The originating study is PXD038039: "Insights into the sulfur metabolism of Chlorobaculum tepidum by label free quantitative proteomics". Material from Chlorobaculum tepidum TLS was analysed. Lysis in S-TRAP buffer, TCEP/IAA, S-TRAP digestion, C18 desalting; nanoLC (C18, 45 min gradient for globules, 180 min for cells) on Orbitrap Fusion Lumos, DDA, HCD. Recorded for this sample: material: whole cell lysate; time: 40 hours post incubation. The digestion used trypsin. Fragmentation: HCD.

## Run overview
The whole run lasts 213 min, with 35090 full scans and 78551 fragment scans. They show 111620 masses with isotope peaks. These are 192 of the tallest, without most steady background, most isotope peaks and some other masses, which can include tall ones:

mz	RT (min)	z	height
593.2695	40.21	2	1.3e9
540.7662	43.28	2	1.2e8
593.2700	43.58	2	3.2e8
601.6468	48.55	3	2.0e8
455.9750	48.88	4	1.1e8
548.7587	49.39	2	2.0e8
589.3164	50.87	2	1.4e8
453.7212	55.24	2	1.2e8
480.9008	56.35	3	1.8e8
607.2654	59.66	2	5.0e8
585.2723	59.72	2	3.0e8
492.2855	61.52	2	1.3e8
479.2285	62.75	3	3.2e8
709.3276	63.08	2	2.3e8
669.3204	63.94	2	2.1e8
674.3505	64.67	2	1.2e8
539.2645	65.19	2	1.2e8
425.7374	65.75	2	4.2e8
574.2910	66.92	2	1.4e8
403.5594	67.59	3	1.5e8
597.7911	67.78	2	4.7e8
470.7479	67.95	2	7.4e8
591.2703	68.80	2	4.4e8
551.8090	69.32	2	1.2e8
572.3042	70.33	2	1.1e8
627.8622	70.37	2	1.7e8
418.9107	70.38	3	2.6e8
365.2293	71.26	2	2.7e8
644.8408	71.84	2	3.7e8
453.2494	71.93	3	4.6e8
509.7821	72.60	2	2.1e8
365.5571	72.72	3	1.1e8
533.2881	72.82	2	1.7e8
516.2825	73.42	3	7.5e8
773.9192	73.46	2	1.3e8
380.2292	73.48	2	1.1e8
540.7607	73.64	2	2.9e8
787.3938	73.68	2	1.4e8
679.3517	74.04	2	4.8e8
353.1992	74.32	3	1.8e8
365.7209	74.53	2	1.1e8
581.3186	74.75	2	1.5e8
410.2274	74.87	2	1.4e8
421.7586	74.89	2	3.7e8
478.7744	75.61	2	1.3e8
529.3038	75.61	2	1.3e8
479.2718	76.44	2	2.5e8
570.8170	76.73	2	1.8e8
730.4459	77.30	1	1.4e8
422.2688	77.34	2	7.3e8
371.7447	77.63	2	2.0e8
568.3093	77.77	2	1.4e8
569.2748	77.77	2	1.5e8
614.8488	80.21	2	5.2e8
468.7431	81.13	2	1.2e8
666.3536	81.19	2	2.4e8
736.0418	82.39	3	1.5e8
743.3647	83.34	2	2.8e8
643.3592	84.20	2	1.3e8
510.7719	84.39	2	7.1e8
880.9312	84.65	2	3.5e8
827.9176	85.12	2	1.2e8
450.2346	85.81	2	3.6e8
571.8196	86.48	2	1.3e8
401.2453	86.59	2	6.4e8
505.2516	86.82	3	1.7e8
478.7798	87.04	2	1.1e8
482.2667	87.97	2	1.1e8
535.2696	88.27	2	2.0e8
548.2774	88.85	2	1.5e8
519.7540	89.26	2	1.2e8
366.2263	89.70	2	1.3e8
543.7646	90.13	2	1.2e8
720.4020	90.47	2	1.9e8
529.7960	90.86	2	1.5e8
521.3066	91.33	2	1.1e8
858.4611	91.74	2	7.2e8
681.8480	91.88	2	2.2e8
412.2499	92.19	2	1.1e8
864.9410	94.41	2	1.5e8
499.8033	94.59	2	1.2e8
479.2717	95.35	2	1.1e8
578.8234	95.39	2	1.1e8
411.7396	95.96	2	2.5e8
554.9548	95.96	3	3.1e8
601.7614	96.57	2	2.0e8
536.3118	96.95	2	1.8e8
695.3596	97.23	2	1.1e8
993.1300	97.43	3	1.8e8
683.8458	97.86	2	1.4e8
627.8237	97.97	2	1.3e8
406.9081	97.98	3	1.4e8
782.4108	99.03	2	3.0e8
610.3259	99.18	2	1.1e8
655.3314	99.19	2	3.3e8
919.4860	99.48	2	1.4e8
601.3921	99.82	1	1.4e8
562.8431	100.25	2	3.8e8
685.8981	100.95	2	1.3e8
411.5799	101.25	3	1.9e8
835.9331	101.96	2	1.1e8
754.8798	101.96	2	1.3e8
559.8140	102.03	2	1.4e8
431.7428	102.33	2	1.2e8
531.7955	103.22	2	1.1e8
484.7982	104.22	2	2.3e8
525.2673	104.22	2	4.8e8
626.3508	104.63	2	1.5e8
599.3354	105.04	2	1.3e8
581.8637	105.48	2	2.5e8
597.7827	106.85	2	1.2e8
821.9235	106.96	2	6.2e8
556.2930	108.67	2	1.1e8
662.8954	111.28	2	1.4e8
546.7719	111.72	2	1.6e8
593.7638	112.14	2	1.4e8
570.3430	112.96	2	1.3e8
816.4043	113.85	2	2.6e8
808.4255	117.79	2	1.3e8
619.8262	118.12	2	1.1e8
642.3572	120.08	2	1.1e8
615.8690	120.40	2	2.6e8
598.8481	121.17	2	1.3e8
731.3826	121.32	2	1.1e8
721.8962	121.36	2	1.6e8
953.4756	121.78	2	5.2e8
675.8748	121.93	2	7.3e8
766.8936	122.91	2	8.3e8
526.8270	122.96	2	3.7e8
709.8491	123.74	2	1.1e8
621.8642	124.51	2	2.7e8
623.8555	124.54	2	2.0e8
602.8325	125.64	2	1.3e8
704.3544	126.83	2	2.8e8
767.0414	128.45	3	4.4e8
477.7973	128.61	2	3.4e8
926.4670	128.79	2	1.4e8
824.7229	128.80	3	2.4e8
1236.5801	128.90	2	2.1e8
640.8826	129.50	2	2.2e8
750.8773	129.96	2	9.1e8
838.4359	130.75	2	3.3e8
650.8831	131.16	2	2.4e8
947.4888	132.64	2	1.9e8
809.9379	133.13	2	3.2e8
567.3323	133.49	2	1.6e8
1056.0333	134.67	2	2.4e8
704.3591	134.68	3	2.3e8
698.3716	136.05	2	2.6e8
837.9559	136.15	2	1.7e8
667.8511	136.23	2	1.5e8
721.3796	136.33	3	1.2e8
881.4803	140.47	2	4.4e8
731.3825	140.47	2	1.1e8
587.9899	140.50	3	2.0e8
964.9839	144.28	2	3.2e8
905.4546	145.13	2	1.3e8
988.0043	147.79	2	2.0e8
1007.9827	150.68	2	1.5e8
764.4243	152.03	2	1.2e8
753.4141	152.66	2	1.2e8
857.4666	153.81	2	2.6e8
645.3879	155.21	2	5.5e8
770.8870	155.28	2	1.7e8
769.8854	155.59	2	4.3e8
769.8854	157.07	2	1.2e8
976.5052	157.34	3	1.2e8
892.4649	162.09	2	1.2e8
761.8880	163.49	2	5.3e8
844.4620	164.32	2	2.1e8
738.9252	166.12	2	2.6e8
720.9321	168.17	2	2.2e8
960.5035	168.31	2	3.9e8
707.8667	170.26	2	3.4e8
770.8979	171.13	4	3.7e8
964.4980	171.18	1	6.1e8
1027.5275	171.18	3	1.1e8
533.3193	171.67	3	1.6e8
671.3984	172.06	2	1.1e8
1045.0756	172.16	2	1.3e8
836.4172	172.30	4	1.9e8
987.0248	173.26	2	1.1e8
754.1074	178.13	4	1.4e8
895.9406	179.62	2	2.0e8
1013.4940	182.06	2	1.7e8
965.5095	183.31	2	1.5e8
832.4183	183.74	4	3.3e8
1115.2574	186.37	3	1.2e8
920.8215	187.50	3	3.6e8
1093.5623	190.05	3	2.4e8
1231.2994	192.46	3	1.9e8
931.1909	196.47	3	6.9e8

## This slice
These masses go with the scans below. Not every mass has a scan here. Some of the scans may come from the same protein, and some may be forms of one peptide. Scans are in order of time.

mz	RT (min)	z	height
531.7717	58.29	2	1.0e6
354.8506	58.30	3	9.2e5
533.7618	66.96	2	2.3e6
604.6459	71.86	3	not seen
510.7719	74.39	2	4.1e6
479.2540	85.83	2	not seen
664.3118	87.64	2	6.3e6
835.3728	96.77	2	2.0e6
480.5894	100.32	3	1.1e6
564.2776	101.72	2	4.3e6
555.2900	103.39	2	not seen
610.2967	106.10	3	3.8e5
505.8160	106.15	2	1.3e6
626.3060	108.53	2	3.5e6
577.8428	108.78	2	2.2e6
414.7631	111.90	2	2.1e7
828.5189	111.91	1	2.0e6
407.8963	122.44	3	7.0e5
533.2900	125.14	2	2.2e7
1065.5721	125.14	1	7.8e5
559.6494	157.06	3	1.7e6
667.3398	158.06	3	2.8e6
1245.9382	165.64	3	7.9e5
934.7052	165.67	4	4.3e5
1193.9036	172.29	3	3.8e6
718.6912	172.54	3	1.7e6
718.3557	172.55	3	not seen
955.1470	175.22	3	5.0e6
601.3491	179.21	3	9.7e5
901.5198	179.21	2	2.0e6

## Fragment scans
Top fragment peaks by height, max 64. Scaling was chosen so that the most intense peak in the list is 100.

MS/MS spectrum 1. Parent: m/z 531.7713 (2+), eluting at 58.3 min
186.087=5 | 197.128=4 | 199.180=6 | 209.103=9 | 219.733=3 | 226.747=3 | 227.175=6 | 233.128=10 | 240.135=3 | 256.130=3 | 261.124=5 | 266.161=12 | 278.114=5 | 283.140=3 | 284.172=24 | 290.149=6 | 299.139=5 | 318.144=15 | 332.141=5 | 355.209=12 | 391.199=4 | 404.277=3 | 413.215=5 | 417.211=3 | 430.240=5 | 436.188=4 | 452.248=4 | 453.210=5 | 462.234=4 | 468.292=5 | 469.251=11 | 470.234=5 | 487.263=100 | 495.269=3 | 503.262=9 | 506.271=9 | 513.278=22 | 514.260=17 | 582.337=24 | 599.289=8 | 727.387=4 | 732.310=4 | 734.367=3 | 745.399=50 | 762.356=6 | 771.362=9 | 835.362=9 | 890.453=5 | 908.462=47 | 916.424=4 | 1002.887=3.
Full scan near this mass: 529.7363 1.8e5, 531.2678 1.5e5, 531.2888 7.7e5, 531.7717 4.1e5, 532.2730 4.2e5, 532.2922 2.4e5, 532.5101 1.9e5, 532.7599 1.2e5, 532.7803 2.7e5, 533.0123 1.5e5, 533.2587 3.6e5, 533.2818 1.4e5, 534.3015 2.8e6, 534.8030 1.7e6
ID: GPYYNLAHK
Posterior probability: 99%
Other possibilities: -
Protein: DNA polymerase III, epsilon subunit (dnaQ, Q8KDK8)
Explained peaks: 284.172 -> y2; 355.209 -> y3; 468.292 -> y4; 582.337 -> y5; 745.399 -> y6; 908.462 -> y7; 503.262 -> y8++; 318.144 -> b3; 916.424 -> b8; 266.161 -> y2-H2O; 290.149 -> a3; 391.199 -> internal YNL; 462.234 -> internal YNLA

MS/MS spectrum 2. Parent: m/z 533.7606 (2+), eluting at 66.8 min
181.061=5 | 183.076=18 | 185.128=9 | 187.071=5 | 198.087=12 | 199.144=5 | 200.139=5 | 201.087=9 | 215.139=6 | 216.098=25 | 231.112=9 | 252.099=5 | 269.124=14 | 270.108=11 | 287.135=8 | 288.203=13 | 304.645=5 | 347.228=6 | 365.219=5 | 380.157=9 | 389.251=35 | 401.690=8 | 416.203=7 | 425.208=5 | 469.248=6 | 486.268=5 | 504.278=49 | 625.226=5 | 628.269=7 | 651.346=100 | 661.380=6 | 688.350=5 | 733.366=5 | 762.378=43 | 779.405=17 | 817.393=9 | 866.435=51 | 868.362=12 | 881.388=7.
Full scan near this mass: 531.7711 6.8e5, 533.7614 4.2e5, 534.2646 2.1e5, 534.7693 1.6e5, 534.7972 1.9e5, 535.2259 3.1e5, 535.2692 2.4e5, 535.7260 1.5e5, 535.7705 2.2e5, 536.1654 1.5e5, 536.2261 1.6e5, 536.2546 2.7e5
ID: EASQFDTLR
Posterior probability: 99%
Other possibilities: -
Protein: DNA primase (dnaG, Q8KC38)
Explained peaks: 288.203 -> y2; 389.251 -> y3; 504.278 -> y4; 651.346 -> y5; 779.405 -> y6; 866.435 -> y7; 201.087 -> b2; 486.268 -> y4-H2O; 762.378 -> y6-NH3; 425.208 -> y7-NH3++; 183.076 -> b2-H2O; 270.108 -> b3-H2O; 198.087 -> internal SQ-H2O; 215.139 -> internal TL; 216.098 -> internal SQ; 269.124 -> internal ASQ-H2O; 287.135 -> internal ASQ

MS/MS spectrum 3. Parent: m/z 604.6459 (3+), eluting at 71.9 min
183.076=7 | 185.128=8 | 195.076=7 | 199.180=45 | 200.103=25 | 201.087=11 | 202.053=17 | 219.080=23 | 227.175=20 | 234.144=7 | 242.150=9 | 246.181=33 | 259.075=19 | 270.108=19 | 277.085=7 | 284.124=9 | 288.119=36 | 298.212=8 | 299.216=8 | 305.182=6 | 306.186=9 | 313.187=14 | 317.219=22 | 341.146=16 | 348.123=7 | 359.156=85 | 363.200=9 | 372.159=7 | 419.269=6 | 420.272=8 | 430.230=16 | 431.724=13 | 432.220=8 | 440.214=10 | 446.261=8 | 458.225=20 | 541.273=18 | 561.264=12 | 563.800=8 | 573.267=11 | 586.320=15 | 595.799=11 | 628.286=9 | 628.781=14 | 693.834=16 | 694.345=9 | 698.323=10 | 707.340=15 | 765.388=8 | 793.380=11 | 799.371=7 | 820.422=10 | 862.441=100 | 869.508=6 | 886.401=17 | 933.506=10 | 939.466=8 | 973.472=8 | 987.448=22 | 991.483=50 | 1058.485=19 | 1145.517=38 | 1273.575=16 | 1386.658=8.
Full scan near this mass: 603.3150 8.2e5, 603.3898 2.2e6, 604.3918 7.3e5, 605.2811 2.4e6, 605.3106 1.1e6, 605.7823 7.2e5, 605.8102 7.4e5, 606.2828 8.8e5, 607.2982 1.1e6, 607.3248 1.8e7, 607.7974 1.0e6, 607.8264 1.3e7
ID: IIAQLQSATSTHEQER
Posterior probability: 99%
Other possibilities: -
Protein: DNA primase (dnaG, Q8KC38)
Explained peaks: 432.220 -> y3; 561.264 -> y4; 698.323 -> y5; 799.371 -> y6; 886.401 -> y7; 987.448 -> y8; 1058.485 -> y9; 1145.517 -> y10; 573.267 -> y10++; 1273.575 -> y11; 1386.658 -> y12; 693.834 -> y12++; 793.380 -> y14++; 227.175 -> b2; 298.212 -> b3; 628.286 -> y11-H2O++; 628.781 -> y11-NH3++; 199.180 -> a2; 313.187 -> internal IAQ

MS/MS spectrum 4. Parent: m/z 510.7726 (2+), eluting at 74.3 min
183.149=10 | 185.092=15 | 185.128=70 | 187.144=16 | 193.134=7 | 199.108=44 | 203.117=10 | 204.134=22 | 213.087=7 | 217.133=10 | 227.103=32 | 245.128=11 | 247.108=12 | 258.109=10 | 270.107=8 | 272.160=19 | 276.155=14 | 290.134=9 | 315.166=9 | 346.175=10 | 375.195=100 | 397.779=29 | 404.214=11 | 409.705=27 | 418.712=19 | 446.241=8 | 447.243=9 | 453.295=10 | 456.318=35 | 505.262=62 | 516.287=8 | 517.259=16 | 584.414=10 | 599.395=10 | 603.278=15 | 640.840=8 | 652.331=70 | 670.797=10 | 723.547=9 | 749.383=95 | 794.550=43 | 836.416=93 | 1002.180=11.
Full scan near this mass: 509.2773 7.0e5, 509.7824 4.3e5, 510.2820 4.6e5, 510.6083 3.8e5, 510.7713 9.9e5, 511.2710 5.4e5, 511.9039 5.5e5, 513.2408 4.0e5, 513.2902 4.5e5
ID: ALSPFTQEK
Posterior probability: 99%
Other possibilities: -
Protein: DNA primase (dnaG, Q8KC38)
Explained peaks: 276.155 -> y2; 404.214 -> y3; 505.262 -> y4; 652.331 -> y5; 749.383 -> y6; 375.195 -> y6++; 836.416 -> y7; 418.712 -> y7++; 185.128 -> b2; 272.160 -> b3; 516.287 -> b5; 409.705 -> y7-H2O++; 185.092 -> internal SP; 217.133 -> internal PF-CO; 245.128 -> internal PF; 258.109 -> internal QE; 346.175 -> internal PFT; 603.278 -> internal PFTQE

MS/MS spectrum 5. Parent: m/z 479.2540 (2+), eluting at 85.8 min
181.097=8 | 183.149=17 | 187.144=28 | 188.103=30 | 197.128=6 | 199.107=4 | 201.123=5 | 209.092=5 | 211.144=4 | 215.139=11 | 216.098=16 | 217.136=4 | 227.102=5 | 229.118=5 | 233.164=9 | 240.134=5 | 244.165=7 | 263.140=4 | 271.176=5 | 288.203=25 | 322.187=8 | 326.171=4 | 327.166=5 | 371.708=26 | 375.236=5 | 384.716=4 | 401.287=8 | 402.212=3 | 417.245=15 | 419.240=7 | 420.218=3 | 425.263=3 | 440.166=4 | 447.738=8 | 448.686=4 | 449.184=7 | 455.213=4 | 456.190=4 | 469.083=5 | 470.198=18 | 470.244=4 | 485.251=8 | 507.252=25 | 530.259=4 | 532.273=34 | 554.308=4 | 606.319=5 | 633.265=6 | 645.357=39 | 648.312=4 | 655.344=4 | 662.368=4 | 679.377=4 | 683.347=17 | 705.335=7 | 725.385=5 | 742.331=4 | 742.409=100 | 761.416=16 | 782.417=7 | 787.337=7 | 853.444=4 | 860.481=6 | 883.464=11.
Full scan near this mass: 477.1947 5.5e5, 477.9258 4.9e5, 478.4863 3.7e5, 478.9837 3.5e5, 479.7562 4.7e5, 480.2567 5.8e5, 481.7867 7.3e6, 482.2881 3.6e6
ID: NTPLDELR
Posterior probability: 99%
Other possibilities: -
Protein: DNA polymerase III, epsilon subunit (dnaQ, Q8KDK8)
Explained peaks: 288.203 -> y2; 417.245 -> y3; 532.273 -> y4; 645.357 -> y5; 742.409 -> y6; 371.708 -> y6++; 216.098 -> b2; 271.176 -> y2-NH3; 725.385 -> y6-NH3; 188.103 -> a2; 470.244 -> precursor-H2O++; 181.097 -> internal TP-H2O; 183.149 -> internal PL-CO; 199.107 -> internal TP; 201.123 -> internal LD-CO; 211.144 -> internal PL; 229.118 -> internal LD; 326.171 -> internal PLD; 455.213 -> internal PLDE

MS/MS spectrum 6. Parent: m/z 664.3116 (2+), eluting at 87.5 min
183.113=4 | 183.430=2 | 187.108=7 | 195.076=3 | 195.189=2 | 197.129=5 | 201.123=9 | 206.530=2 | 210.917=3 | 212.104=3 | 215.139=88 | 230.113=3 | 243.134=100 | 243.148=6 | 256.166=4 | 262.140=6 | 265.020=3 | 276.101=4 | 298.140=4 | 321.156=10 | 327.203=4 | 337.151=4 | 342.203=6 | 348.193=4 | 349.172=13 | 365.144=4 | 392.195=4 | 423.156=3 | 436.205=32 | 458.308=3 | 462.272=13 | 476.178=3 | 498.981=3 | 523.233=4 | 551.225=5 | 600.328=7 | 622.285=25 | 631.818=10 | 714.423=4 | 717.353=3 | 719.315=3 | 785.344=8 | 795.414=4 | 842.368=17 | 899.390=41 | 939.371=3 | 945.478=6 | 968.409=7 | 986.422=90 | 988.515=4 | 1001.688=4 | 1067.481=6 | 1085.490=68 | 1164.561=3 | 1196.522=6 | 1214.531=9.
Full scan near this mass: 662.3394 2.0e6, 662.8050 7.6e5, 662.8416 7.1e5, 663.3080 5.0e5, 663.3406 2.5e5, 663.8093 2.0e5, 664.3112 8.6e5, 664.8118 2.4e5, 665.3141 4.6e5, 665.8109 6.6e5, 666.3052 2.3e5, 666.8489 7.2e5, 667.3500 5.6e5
ID: LEVSGGYWSSDK
Posterior probability: 99%
Other possibilities: -
Protein: DUF4352 domain-containing protein (CT1966, Q8KB32)
Explained peaks: 262.140 -> y2; 349.172 -> y3; 436.205 -> y4; 622.285 -> y5; 785.344 -> y6; 842.368 -> y7; 899.390 -> y8; 986.422 -> y9; 1085.490 -> y10; 1214.531 -> y11; 243.134 -> b2; 342.203 -> b3; 968.409 -> y9-H2O; 1067.481 -> y10-H2O; 1196.522 -> y11-H2O; 215.139 -> a2; 187.108 -> internal VS; 365.144 -> internal SGGY; 476.178 -> internal WSSD

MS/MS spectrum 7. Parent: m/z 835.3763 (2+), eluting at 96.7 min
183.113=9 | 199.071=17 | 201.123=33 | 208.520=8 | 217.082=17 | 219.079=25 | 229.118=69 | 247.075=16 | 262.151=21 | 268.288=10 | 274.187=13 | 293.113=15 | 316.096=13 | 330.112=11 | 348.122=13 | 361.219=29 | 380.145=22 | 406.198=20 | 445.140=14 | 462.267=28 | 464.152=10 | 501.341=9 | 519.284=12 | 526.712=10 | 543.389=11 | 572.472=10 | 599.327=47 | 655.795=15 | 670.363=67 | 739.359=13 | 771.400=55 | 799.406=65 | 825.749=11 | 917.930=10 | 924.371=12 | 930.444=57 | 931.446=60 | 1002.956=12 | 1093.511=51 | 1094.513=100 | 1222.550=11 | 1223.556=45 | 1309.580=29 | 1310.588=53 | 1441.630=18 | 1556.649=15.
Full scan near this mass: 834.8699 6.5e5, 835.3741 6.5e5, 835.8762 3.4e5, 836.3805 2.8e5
ID: IDMSEYMEAHTVSR picked at isotope +1
Posterior probability: 90%
Other possibilities: -
Protein: Probable chaperone protein ClpB 1 (clpB1, Q8KG79)
Explained peaks: 262.151 -> y2; 361.219 -> y3; 462.267 -> y4; 599.327 -> y5; 670.363 -> y6; 799.406 -> y7; 930.444 -> y8; 1093.511 -> y9; 1222.550 -> y10; 1309.580 -> y11; 229.118 -> b2; 201.123 -> a2; 199.071 -> internal SE-H2O; 217.082 -> internal SE; 219.079 -> internal MS; 247.075 -> internal DM; 293.113 -> internal EY; 330.112 -> internal MSE-H2O; 348.122 -> internal MSE; 380.145 -> internal SEY; 931.446 -> y8 M+1; 1094.513 -> y9 M+1; 1223.556 -> y10 M+1; 1310.588 -> y11 M+1

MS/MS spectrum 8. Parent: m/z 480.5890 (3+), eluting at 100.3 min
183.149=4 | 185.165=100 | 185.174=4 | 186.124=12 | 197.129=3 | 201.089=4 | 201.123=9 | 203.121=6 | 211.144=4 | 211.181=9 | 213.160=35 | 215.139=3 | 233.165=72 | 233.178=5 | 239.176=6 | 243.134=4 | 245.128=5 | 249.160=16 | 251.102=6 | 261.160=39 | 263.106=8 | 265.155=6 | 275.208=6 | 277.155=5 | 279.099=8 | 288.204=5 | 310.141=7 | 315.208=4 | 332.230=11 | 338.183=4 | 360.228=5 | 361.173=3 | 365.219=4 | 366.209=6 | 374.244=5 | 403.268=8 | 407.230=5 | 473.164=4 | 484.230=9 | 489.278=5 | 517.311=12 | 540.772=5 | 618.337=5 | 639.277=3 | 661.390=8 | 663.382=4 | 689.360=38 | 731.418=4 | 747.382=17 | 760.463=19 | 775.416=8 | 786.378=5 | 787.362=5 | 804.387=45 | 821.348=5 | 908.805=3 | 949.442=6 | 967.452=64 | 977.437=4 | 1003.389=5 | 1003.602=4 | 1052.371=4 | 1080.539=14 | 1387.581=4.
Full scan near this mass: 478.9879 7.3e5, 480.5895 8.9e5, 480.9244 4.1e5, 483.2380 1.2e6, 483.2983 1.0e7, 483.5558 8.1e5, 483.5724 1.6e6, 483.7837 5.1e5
ID: VLFLYDGDNAGKK
Posterior probability: 99%
Other possibilities: -
Protein: DNA primase (dnaG, Q8KC38)
Explained peaks: 275.208 -> y2; 332.230 -> y3; 403.268 -> y4; 517.311 -> y5; 689.360 -> y7; 804.387 -> y8; 967.452 -> y9; 484.230 -> y9++; 1080.539 -> y10; 540.772 -> y10++; 213.160 -> b2; 360.228 -> b3; 315.208 -> y3-NH3; 786.378 -> y8-H2O; 787.362 -> y8-NH3; 949.442 -> y9-H2O; 185.165 -> a2; 186.124 -> internal GK; 233.165 -> internal LF-CO; 249.160 -> internal LY-CO; 251.102 -> internal YD-CO; 261.160 -> internal LF; 277.155 -> internal LY; 279.099 -> internal YD; 374.244 -> internal LFL

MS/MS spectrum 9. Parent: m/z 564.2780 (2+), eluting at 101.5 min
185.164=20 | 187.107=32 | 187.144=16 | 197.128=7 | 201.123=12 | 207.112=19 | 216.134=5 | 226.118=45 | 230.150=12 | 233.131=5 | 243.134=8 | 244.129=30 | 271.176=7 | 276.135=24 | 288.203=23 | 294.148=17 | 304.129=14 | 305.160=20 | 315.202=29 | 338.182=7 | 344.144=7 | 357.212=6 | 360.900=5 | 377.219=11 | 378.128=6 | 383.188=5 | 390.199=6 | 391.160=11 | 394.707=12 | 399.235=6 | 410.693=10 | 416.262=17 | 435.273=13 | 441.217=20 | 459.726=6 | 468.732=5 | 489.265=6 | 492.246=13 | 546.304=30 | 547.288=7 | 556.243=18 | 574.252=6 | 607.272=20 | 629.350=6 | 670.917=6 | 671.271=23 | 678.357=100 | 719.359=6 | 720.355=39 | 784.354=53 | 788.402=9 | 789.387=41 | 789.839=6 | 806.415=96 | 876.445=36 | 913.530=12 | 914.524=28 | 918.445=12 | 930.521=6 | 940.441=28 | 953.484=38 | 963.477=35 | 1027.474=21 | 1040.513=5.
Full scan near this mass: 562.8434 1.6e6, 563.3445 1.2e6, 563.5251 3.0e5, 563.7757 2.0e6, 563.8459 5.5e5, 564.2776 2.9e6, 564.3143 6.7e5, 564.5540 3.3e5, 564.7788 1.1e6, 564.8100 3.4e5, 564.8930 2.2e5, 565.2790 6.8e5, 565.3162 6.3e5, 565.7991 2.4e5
ID: SSFQDFQLR
Posterior probability: 99%
Other possibilities: -
Protein: DNA primase (dnaG, Q8KC38)
Explained peaks: 288.203 -> y2; 416.262 -> y3; 678.357 -> y5; 806.415 -> y6; 953.484 -> y7; 1040.513 -> y8; 271.176 -> y2-NH3; 399.235 -> y3-NH3; 546.304 -> y4-NH3; 788.402 -> y6-H2O; 789.387 -> y6-NH3; 394.707 -> y6-H2O++; 468.732 -> y7-NH3++; 304.129 -> b3-H2O; 294.148 -> a3; 391.160 -> internal FQD
Likely also present: VSGVLDDFM(+15.99)K/2 at m/z 563.78, with 187.107 -> b2; 244.129 -> b3; 441.217 -> y3; 556.243 -> y4; 671.271 -> y5; 784.354 -> y6; 940.441 -> y8; 1027.474 -> y9

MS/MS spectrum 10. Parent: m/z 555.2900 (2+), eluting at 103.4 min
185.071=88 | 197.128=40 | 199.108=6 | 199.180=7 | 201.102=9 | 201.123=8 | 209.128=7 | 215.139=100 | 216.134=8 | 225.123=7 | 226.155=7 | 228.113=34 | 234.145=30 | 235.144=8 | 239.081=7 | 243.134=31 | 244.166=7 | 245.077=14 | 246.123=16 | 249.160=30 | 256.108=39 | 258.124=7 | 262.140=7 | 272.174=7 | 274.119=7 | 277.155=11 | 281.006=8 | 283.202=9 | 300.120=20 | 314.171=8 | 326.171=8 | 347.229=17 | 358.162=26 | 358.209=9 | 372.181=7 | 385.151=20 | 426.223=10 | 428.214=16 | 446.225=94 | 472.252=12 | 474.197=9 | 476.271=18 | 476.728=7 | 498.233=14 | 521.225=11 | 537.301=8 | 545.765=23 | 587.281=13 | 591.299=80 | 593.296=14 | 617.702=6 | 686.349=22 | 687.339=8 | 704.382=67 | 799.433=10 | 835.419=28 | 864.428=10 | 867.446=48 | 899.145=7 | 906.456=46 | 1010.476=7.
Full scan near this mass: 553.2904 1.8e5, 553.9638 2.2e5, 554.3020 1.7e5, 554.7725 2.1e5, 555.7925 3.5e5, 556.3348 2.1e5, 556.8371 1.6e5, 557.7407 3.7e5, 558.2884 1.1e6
ID: ELYIDELSK
Posterior probability: 99%
Other possibilities: -
Protein: DNA primase (dnaG, Q8KC38)
Explained peaks: 234.145 -> y2; 347.229 -> y3; 476.271 -> y4; 591.299 -> y5; 704.382 -> y6; 867.446 -> y7; 243.134 -> b2; 216.134 -> y2-H2O; 225.123 -> b2-H2O; 215.139 -> a2; 358.162 -> internal IDE; 521.225 -> internal YIDE

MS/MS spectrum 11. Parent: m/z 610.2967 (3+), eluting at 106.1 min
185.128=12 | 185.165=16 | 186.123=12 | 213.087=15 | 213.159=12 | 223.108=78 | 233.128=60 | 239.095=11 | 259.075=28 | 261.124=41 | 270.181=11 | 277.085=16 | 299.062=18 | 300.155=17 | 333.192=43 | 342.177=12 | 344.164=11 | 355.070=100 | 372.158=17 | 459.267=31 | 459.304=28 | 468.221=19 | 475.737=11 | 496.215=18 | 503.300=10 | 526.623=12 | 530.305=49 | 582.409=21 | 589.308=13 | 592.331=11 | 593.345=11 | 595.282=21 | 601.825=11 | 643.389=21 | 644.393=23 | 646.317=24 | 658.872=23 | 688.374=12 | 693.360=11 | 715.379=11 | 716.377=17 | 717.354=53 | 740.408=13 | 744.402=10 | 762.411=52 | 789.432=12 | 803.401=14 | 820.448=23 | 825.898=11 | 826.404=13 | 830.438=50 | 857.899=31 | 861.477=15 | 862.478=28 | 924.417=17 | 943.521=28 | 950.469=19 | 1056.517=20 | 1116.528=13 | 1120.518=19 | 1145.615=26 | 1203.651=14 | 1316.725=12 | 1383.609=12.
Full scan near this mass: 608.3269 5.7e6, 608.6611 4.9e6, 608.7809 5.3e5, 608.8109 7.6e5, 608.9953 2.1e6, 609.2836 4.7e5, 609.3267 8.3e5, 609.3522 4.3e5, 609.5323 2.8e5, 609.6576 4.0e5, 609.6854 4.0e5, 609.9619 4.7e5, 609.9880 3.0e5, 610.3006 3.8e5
ID: IGETAHVGYM(+15.99)SYAVWK picked at isotope +1
Posterior probability: 50%
Other possibilities: -
Protein: DUF4352 domain-containing protein (CT1966, Q8KB32), if the peptide is right
Explained peaks: 333.192 -> y2; 503.300 -> y4; 1120.518 -> y9; 857.899 -> y15++; 300.155 -> b3; 1056.517 -> y9-CH4SO; 825.898 -> y15-CH4SO++; 826.404 -> y15-CH4SO++ M+1

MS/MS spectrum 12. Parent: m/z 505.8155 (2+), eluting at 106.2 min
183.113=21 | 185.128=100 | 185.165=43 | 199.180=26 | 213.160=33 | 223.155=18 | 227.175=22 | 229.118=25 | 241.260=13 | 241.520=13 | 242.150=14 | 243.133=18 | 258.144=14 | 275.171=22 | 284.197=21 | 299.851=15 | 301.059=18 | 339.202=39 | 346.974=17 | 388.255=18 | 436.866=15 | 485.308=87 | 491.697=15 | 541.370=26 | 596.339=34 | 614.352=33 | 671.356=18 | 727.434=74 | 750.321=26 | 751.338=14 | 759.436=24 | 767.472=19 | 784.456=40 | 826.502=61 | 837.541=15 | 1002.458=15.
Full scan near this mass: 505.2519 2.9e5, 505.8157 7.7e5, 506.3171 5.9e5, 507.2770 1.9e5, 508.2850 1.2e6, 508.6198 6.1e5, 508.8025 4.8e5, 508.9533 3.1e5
ID: ALVLEPLQK
Posterior probability: 99%
Other possibilities: -
Protein: DNA primase (dnaG, Q8KC38)
Explained peaks: 275.171 -> y2; 388.255 -> y3; 485.308 -> y4; 614.352 -> y5; 727.434 -> y6; 826.502 -> y7; 185.128 -> b2; 284.197 -> b3; 258.144 -> y2-NH3; 596.339 -> y5-H2O; 185.165 -> internal LV-CO; 213.160 -> internal LV; 242.150 -> internal LQ; 243.133 -> internal LE; 339.202 -> internal PLQ

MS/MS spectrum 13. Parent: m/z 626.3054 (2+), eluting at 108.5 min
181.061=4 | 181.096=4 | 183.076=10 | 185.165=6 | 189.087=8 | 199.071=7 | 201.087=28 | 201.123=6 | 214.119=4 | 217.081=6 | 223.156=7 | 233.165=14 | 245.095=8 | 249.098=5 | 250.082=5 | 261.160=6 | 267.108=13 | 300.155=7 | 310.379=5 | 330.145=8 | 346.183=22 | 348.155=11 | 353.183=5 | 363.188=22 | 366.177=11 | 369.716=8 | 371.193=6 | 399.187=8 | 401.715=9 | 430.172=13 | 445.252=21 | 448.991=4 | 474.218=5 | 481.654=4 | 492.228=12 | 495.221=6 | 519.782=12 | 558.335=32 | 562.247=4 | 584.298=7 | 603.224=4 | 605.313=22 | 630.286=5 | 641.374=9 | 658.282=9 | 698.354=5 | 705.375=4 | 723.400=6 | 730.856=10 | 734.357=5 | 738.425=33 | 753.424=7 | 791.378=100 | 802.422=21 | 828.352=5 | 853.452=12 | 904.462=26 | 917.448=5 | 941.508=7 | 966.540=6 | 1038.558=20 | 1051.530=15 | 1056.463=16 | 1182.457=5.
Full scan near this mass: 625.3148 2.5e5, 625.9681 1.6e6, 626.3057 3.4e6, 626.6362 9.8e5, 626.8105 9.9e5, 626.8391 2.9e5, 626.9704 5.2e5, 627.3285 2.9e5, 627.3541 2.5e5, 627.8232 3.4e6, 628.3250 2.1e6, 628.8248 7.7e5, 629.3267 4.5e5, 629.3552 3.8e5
ID: EAFLGELESEK
Posterior probability: 90%
Other possibilities: -
Protein: DNA primase (dnaG, Q8KC38)
Explained peaks: 363.188 -> y3; 492.228 -> y4; 605.313 -> y5; 734.357 -> y6; 791.378 -> y7; 904.462 -> y8; 1051.530 -> y9; 201.087 -> b2; 348.155 -> b3; 474.218 -> y4-H2O; 183.076 -> b2-H2O; 330.145 -> b3-H2O; 300.155 -> internal LGE
Likely also present: ESSLYEHIDPM(+15.99)LVGNR/3 at m/z 625.97, with 217.081 -> b2; 346.183 -> y3; 445.252 -> y4; 558.335 -> y5; 705.375 -> y6; 802.422 -> y7; 917.448 -> y8

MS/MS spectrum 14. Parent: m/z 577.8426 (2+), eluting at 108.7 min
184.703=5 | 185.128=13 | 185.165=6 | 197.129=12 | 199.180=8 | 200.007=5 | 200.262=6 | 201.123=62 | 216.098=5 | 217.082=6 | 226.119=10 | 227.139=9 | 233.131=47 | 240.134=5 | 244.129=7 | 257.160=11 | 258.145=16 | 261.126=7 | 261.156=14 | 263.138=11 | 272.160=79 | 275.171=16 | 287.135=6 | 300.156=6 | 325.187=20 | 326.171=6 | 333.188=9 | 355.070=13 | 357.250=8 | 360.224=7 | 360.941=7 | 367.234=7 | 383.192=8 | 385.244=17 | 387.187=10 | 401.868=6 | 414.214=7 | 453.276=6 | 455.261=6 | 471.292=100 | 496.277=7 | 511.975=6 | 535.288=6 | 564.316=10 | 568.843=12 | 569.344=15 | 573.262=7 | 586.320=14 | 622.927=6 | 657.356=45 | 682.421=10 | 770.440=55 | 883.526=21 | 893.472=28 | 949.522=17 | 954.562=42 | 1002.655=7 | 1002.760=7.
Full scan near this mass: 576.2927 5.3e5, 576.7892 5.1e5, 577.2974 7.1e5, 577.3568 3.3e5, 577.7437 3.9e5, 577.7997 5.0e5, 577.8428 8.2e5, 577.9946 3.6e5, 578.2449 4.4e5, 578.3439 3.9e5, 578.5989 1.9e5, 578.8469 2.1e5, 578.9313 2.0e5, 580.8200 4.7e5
ID: SIALIADPVQK
Posterior probability: 99%
Other possibilities: -
Protein: DNA primase (dnaG, Q8KC38)
Explained peaks: 275.171 -> y2; 471.292 -> y4; 586.320 -> y5; 657.356 -> y6; 770.440 -> y7; 883.526 -> y8; 954.562 -> y9; 201.123 -> b2; 272.160 -> b3; 385.244 -> b4; 257.160 -> y2-H2O; 258.145 -> y2-NH3; 367.234 -> b4-H2O; 357.250 -> a4; 568.843 -> precursor-H2O++; 185.128 -> internal IA; 197.129 -> internal PV; 300.156 -> internal IAD; 325.187 -> internal PVQ; 383.192 -> internal ADPV; 569.344 -> precursor-H2O++ M+1

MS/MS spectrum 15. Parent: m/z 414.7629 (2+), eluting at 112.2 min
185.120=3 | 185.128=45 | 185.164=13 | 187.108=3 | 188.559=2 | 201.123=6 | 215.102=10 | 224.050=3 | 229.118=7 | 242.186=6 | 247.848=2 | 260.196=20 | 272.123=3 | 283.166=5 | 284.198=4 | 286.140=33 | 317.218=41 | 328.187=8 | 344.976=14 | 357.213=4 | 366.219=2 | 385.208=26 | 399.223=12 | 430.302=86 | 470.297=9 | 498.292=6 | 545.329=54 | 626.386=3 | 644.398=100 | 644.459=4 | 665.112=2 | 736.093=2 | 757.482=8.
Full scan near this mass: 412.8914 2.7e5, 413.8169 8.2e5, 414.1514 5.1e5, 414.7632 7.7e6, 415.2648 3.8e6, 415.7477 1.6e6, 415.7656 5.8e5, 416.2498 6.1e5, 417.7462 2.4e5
ID: ALVDLGLK
Posterior probability: 99%
Other possibilities: -
Protein: DUF4352 domain-containing protein (CT1966, Q8KB32)
Explained peaks: 260.196 -> y2; 317.218 -> y3; 430.302 -> y4; 545.329 -> y5; 644.398 -> y6; 757.482 -> y7; 185.128 -> b2; 284.198 -> b3; 399.223 -> b4; 242.186 -> y2-H2O; 626.386 -> y6-H2O; 187.108 -> internal VD-CO; 201.123 -> internal DL-CO; 215.102 -> internal VD; 229.118 -> internal DL; 286.140 -> internal DLG; 328.187 -> internal LVD; 385.208 -> internal VDLG

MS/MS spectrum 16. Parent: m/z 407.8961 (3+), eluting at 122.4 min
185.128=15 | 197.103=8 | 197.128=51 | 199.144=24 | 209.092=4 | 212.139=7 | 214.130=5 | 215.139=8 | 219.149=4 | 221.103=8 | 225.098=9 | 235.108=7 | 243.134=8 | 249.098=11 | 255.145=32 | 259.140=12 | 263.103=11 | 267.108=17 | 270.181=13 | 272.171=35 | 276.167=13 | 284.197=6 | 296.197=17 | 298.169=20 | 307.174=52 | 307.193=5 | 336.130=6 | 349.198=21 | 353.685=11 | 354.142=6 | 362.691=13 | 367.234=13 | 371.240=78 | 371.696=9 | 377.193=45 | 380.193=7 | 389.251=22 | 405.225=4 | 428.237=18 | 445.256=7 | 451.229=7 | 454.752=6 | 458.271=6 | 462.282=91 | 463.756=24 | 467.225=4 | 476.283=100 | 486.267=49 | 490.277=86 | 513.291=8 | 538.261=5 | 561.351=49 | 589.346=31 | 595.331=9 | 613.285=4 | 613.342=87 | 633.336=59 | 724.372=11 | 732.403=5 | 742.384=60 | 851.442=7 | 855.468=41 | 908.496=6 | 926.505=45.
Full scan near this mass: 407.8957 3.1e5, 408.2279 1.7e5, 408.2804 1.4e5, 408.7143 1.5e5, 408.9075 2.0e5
ID: RGYIVFDVPR
Posterior probability: 99%
Other possibilities: -
Protein: DUF4352 domain-containing protein (CT1966, Q8KB32)
Explained peaks: 272.171 -> y2; 371.240 -> y3; 486.267 -> y4; 633.336 -> y5; 732.403 -> y6; 214.130 -> b2; 377.193 -> b3; 490.277 -> b4; 589.346 -> b5; 851.442 -> b7; 255.145 -> y2-NH3; 197.103 -> b2-NH3; 349.198 -> a3; 462.282 -> a4; 561.351 -> a5

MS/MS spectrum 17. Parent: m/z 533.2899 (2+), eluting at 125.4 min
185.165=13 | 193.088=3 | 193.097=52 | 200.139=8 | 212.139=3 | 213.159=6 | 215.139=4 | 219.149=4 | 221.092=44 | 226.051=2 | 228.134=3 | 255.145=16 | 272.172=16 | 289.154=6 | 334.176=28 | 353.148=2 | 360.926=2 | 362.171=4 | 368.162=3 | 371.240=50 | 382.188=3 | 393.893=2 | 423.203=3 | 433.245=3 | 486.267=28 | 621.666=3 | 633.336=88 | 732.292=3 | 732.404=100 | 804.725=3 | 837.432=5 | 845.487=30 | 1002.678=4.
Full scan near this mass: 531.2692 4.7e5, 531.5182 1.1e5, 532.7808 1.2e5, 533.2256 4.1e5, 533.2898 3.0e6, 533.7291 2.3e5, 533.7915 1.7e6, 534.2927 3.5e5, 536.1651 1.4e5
Compared with scan 16, this peptide measures about 156.10 Da lighter. Shared peaks include that scan's y2, y3, y4, y5 and y6. Moved by the same mass: scan 16's b3 to 221.092 (b2 here), b4 to 334.176 (b3 here), b5 to 433.245 (b4 here).
ID: GYIVFDVPR
Posterior probability: 99%
Other possibilities: -
Protein: DUF4352 domain-containing protein (CT1966, Q8KB32)
Explained peaks: 272.172 -> y2; 371.240 -> y3; 486.267 -> y4; 633.336 -> y5; 732.404 -> y6; 845.487 -> y7; 221.092 -> b2; 334.176 -> b3; 433.245 -> b4; 255.145 -> y2-NH3; 193.097 -> a2; 185.165 -> internal IV-CO; 213.159 -> internal IV; 362.171 -> internal VFD

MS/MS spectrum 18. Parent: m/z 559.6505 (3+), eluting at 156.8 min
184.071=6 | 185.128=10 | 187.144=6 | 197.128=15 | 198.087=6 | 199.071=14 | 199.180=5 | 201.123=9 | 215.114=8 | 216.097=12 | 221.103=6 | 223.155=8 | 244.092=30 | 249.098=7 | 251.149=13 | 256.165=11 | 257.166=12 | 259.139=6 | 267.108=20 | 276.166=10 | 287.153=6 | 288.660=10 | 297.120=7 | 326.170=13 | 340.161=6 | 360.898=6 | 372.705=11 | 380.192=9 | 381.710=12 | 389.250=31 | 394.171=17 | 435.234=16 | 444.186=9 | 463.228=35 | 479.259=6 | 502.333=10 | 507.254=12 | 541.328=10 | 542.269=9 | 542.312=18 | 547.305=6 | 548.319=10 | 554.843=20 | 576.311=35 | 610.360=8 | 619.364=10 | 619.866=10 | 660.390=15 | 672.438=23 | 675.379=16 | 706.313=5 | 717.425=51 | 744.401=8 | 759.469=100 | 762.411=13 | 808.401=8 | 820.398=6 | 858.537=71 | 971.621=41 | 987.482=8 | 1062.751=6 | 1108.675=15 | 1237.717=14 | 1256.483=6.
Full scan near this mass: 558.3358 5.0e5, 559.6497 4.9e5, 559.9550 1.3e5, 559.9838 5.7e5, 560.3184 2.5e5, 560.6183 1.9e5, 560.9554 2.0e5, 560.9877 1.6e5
ID: DGAPVEHLVSLGLLTR
Posterior probability: 99%
Other possibilities: -
Protein: DNA primase (dnaG, Q8KC38)
Explained peaks: 276.166 -> y2; 389.250 -> y3; 502.333 -> y4; 672.438 -> y6; 759.469 -> y7; 858.537 -> y8; 971.621 -> y9; 1108.675 -> y10; 554.843 -> y10++; 1237.717 -> y11; 619.364 -> y11++; 717.425 -> y13++; 244.092 -> b3; 706.313 -> b7; 259.139 -> y2-NH3; 610.360 -> y11-H2O++; 660.390 -> y12-NH3++; 987.482 -> b10-H2O; 216.097 -> a3; 197.128 -> internal PV; 201.123 -> internal SL; 223.155 -> internal HL-CO; 249.098 -> internal EH-H2O; 251.149 -> internal HL; 267.108 -> internal EH; 326.170 -> internal PVE; 380.192 -> internal EHL; 463.228 -> internal PVEH; 479.259 -> internal VEHL; 576.311 -> internal PVEHL; 675.379 -> internal PVEHLV; 619.866 -> y11++ M+1

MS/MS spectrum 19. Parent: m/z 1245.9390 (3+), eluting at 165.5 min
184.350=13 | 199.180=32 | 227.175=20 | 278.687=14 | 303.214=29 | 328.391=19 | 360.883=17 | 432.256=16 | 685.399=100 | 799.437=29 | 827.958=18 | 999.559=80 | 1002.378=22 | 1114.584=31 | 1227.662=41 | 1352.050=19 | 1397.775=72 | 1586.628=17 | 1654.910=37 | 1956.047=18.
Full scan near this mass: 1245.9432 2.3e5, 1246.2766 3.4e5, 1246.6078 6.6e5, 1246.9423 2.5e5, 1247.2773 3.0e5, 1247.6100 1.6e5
ID: LIDENGAEYETSSNAWSVDGSIGILDSLNPGVEKR
Posterior probability: 90%
Other possibilities: -
Protein: DUF4352 domain-containing protein (CT1966, Q8KB32)
Explained peaks: 303.214 -> y2; 432.256 -> y3; 685.399 -> y6; 799.437 -> y7; 999.559 -> y9; 1114.584 -> y10; 1227.662 -> y11; 1397.775 -> y13; 1654.910 -> y16; 827.958 -> y16++; 1956.047 -> y19; 227.175 -> b2; 199.180 -> a2

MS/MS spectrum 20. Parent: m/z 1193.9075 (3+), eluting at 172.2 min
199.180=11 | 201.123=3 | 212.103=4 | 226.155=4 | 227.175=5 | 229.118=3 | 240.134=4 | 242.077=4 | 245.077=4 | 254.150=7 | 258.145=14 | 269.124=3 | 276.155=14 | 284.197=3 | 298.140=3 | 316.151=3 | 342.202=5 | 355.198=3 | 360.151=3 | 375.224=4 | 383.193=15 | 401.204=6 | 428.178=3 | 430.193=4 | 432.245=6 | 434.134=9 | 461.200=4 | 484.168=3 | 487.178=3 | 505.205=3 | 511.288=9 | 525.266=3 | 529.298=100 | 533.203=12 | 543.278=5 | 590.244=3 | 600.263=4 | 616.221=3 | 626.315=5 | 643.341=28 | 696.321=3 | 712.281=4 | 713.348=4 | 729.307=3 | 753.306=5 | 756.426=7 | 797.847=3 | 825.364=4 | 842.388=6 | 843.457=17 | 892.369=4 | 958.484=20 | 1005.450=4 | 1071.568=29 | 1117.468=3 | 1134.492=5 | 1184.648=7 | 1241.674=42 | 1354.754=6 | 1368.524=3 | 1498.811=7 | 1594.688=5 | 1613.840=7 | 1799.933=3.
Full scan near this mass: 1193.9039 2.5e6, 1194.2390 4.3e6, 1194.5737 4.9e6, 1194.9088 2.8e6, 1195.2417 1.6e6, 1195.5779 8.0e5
Relative to scan 19, this peptide measures about 156.09 Da lighter. Recurring here: scan 19's b2. Shifted by that mass: that scan's y3 to 276.155 (y2 here), y6 to 529.298 (y5 here), y7 to 643.341 (y6 here), y9 to 843.457 (y8 here), y10 to 958.484 (y9 here).
ID: LIDENGAEYETSSNAWSVDGSIGILDSLNPGVEK
Posterior probability: 99%
Other possibilities: -
Protein: DUF4352 domain-containing protein (CT1966, Q8KB32)
Explained peaks: 276.155 -> y2; 375.224 -> y3; 432.245 -> y4; 529.298 -> y5; 643.341 -> y6; 756.426 -> y7; 843.457 -> y8; 958.484 -> y9; 1071.568 -> y10; 1184.648 -> y11; 1241.674 -> y12; 1354.754 -> y13; 1498.811 -> y15; 1613.840 -> y16; 1799.933 -> y18; 227.175 -> b2; 342.202 -> b3; 713.348 -> b7; 842.388 -> b8; 1005.450 -> b9; 1134.492 -> b10; 1594.688 -> b15; 258.145 -> y2-H2O; 511.288 -> y5-H2O; 626.315 -> y6-NH3; 696.321 -> b7-NH3; 825.364 -> b8-NH3; 1117.468 -> b10-NH3; 199.180 -> a2; 201.123 -> internal SI; 212.103 -> internal NP; 229.118 -> internal ID; 245.077 -> internal DE; 254.150 -> internal PGV; 269.124 -> internal NPG; 284.197 -> internal IGI; 298.140 -> internal LDS-H2O; 316.151 -> internal LDS; 360.151 -> internal SSNA; 383.193 -> internal PGVE; 430.193 -> internal DSLN

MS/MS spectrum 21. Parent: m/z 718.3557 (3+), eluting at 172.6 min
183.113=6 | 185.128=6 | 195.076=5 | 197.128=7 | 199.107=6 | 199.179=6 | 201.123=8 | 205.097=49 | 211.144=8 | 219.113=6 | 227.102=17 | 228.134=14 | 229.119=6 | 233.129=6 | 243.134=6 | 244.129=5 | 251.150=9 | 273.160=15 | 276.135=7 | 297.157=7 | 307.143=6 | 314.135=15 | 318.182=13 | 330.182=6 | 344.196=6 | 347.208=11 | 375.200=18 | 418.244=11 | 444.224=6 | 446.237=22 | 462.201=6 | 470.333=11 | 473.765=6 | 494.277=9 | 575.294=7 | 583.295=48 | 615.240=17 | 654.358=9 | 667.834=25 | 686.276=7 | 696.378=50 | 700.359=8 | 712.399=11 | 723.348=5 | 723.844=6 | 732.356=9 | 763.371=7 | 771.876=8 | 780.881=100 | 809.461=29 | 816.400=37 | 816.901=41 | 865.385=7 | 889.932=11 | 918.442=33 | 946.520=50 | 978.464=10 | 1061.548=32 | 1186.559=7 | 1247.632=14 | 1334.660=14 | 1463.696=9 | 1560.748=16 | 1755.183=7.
ID: FGLGFAPESWDHLLHAAER
Posterior probability: 99%
Other possibilities: -
Protein: DNA primase (dnaG, Q8KC38)
Explained peaks: 446.237 -> y4; 583.295 -> y5; 696.378 -> y6; 809.461 -> y7; 946.520 -> y8; 473.765 -> y8++; 1061.548 -> y9; 1247.632 -> y10; 1334.660 -> y11; 667.834 -> y11++; 1463.696 -> y12; 732.356 -> y12++; 1560.748 -> y13; 780.881 -> y13++; 816.400 -> y14++; 918.442 -> y16++; 205.097 -> b2; 318.182 -> b3; 375.200 -> b4; 889.932 -> b16++; 723.348 -> y12-H2O++; 723.844 -> y12-NH3++; 771.876 -> y13-H2O++; 575.294 -> b6-H2O; 347.208 -> a4; 199.107 -> internal PE-CO; 219.113 -> internal FA; 227.102 -> internal PE; 228.134 -> internal GLG; 251.150 -> internal HL; 276.135 -> internal GFA; 314.135 -> internal PES; 615.240 -> internal PESWD; 816.901 -> y14++ M+1

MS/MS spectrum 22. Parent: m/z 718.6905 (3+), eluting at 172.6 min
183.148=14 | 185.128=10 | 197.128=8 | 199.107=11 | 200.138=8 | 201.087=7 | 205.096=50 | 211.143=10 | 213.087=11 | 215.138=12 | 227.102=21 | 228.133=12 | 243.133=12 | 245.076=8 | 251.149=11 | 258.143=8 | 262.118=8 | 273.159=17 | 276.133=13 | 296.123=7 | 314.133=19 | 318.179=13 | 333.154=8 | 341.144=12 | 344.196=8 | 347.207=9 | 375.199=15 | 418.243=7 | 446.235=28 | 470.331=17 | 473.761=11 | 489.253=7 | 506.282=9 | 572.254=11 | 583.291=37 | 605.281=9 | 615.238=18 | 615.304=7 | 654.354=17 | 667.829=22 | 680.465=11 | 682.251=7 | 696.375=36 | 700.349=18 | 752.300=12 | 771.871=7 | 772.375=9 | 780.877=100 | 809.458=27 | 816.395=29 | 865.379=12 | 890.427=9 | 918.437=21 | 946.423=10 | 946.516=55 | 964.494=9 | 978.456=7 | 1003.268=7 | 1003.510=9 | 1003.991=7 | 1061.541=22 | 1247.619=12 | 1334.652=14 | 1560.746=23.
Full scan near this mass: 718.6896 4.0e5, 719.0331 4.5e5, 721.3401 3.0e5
ID: FGLGFAPESWDHLLHAAER picked at isotope +1
Posterior probability: 99%
Other possibilities: -
Protein: DNA primase (dnaG, Q8KC38)
Explained peaks: 446.235 -> y4; 583.291 -> y5; 696.375 -> y6; 809.458 -> y7; 946.516 -> y8; 473.761 -> y8++; 1061.541 -> y9; 1247.619 -> y10; 1334.652 -> y11; 667.829 -> y11++; 1560.746 -> y13; 780.877 -> y13++; 816.395 -> y14++; 918.437 -> y16++; 205.096 -> b2; 318.179 -> b3; 375.199 -> b4; 615.304 -> y10-H2O++; 771.871 -> y13-H2O++; 347.207 -> a4; 199.107 -> internal PE-CO; 201.087 -> internal AE; 227.102 -> internal PE; 228.133 -> internal GLG; 251.149 -> internal HL; 276.133 -> internal GFA; 296.123 -> internal PES-H2O; 314.133 -> internal PES; 615.238 -> internal PESWD; 752.300 -> internal PESWDH; 772.375 -> y13-H2O++ M+1

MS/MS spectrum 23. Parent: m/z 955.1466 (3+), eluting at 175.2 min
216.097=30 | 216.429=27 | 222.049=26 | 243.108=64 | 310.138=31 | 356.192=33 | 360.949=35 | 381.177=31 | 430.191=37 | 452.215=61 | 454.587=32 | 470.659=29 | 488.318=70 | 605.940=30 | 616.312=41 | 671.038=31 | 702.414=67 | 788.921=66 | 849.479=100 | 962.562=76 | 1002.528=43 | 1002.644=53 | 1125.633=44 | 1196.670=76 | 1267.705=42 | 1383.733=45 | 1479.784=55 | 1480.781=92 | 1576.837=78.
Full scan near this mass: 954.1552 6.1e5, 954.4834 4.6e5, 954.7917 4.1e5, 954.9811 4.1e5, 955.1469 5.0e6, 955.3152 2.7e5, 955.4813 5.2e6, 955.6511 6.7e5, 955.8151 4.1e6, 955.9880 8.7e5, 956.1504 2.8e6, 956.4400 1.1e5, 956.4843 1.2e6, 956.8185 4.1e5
ID: NQLSDNPYINQPPDAAYLFVDITVR
Posterior probability: 90%
Other possibilities: -
Protein: DUF4352 domain-containing protein (CT1966, Q8KB32)
Explained peaks: 488.318 -> y4; 702.414 -> y6; 849.479 -> y7; 962.562 -> y8; 1125.633 -> y9; 1196.670 -> y10; 1267.705 -> y11; 1479.784 -> y13; 1576.837 -> y14; 788.921 -> y14++; 243.108 -> b2; 356.192 -> b3; 310.138 -> internal PPD; 381.177 -> internal PPDA; 430.191 -> internal LSDN; 452.215 -> internal PPDAA; 616.312 -> internal PYINQ; 1480.781 -> y13 M+1

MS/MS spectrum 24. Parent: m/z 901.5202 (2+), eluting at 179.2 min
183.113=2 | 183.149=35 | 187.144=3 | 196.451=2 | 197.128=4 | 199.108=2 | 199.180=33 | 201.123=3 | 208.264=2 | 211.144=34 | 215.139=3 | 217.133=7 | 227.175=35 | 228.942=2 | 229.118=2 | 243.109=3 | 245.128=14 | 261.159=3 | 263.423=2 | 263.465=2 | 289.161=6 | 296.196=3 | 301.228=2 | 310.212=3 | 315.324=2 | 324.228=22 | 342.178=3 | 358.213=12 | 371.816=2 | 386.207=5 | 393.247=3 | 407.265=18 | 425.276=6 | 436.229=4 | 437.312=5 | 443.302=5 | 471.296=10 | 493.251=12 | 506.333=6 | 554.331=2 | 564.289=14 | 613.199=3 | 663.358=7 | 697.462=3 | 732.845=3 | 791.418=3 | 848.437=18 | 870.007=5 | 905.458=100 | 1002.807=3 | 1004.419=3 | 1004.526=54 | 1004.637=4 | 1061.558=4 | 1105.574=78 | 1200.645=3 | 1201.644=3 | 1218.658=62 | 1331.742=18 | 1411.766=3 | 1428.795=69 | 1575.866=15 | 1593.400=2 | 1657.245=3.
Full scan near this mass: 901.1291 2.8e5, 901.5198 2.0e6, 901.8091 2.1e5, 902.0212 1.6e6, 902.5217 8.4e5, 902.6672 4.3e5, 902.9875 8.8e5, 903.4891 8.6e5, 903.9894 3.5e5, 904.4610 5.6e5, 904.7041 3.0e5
ID: IIFPILTVGGQVAGFGGR
Posterior probability: 99%
Other possibilities: -
Protein: DNA primase (dnaG, Q8KC38)
Explained peaks: 289.161 -> y3; 436.229 -> y4; 493.251 -> y5; 564.289 -> y6; 663.358 -> y7; 791.418 -> y8; 848.437 -> y9; 905.458 -> y10; 1004.526 -> y11; 1105.574 -> y12; 1218.658 -> y13; 1331.742 -> y14; 1428.795 -> y15; 1575.866 -> y16; 227.175 -> b2; 471.296 -> b4; 697.462 -> b6; 1200.645 -> y13-H2O; 1411.766 -> y15-NH3; 199.180 -> a2; 443.302 -> a4; 183.113 -> internal TV-H2O; 183.149 -> internal PI-CO; 187.144 -> internal LT-CO; 197.128 -> internal LT-H2O; 201.123 -> internal TV; 211.144 -> internal PI; 215.139 -> internal LT; 217.133 -> internal FP-CO; 243.109 -> internal GGQ; 245.128 -> internal FP; 261.159 -> internal IF; 324.228 -> internal PIL; 342.178 -> internal VGGQ; 358.213 -> internal IFP; 425.276 -> internal PILT; 1201.644 -> y13-H2O M+1

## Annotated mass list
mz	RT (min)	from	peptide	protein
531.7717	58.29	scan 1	GPYYNLAHK	dnaQ
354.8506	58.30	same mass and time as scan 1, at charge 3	GPYYNLAHK	dnaQ
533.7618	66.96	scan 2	EASQFDTLR	dnaG
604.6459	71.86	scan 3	IIAQLQSATSTHEQER	dnaG
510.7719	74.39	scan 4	ALSPFTQEK	dnaG
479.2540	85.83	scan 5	NTPLDELR	dnaQ
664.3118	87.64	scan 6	LEVSGGYWSSDK	DUF4352 domain-containing protein (Q8KB32)
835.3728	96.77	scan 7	IDMSEYMEAHTVSR picked at isotope +1	clpB1
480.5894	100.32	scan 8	VLFLYDGDNAGKK	dnaG
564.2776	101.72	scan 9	SSFQDFQLR	dnaG
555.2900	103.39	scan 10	ELYIDELSK	dnaG
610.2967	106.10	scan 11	IGETAHVGYM(+15.99)SYAVWK picked at isotope +1 (only a guess)	DUF4352 domain-containing protein (Q8KB32), if the peptide is right
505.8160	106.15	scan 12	ALVLEPLQK	dnaG
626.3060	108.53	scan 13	EAFLGELESEK	dnaG
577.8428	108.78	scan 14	SIALIADPVQK	dnaG
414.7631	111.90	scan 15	ALVDLGLK	DUF4352 domain-containing protein (Q8KB32)
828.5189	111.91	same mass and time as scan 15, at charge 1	ALVDLGLK	DUF4352 domain-containing protein (Q8KB32)
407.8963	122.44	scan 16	RGYIVFDVPR	DUF4352 domain-containing protein (Q8KB32)
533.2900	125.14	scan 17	GYIVFDVPR	DUF4352 domain-containing protein (Q8KB32)
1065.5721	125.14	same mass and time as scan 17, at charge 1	GYIVFDVPR	DUF4352 domain-containing protein (Q8KB32)
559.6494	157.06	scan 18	DGAPVEHLVSLGLLTR	dnaG
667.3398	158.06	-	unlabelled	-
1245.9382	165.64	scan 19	LIDENGAEYETSSNAWSVDGSIGILDSLNPGVEKR	DUF4352 domain-containing protein (Q8KB32)
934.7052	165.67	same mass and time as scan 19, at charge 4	LIDENGAEYETSSNAWSVDGSIGILDSLNPGVEKR	DUF4352 domain-containing protein (Q8KB32)
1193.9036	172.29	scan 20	LIDENGAEYETSSNAWSVDGSIGILDSLNPGVEK	DUF4352 domain-containing protein (Q8KB32)
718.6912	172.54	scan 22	FGLGFAPESWDHLLHAAER picked at isotope +1	dnaG
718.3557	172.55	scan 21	FGLGFAPESWDHLLHAAER	dnaG
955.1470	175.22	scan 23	NQLSDNPYINQPPDAAYLFVDITVR	DUF4352 domain-containing protein (Q8KB32)
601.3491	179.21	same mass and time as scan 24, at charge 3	IIFPILTVGGQVAGFGGR	dnaG
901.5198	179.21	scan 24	IIFPILTVGGQVAGFGGR	dnaG

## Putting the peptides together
- Scans 1 and 5: 2 peptides of DNA polymerase III, epsilon subunit (dnaQ, Q8KDK8). These scans cover residues 37-44 and 169-177 of its 232 residues.
- Scans 2, 3, 4, 8, 9, 10, 12, 13, 14, 18, 21, 22 and 24: 12 peptides of DNA primase (dnaG, Q8KC38). These scans cover residues 30-38, 104-112, 148-182, 197-214, 299-311, 348-367, 391-410, 568-576 and 581-596 of its 625 residues.
- Scans 6, 15, 16, 17, 19, 20 and 23: 7 peptides of DUF4352 domain-containing protein (CT1966, Q8KB32). These scans cover residues 64-88, 102-145 and 151-170 of its 170 residues. Scan 11 may belong here too.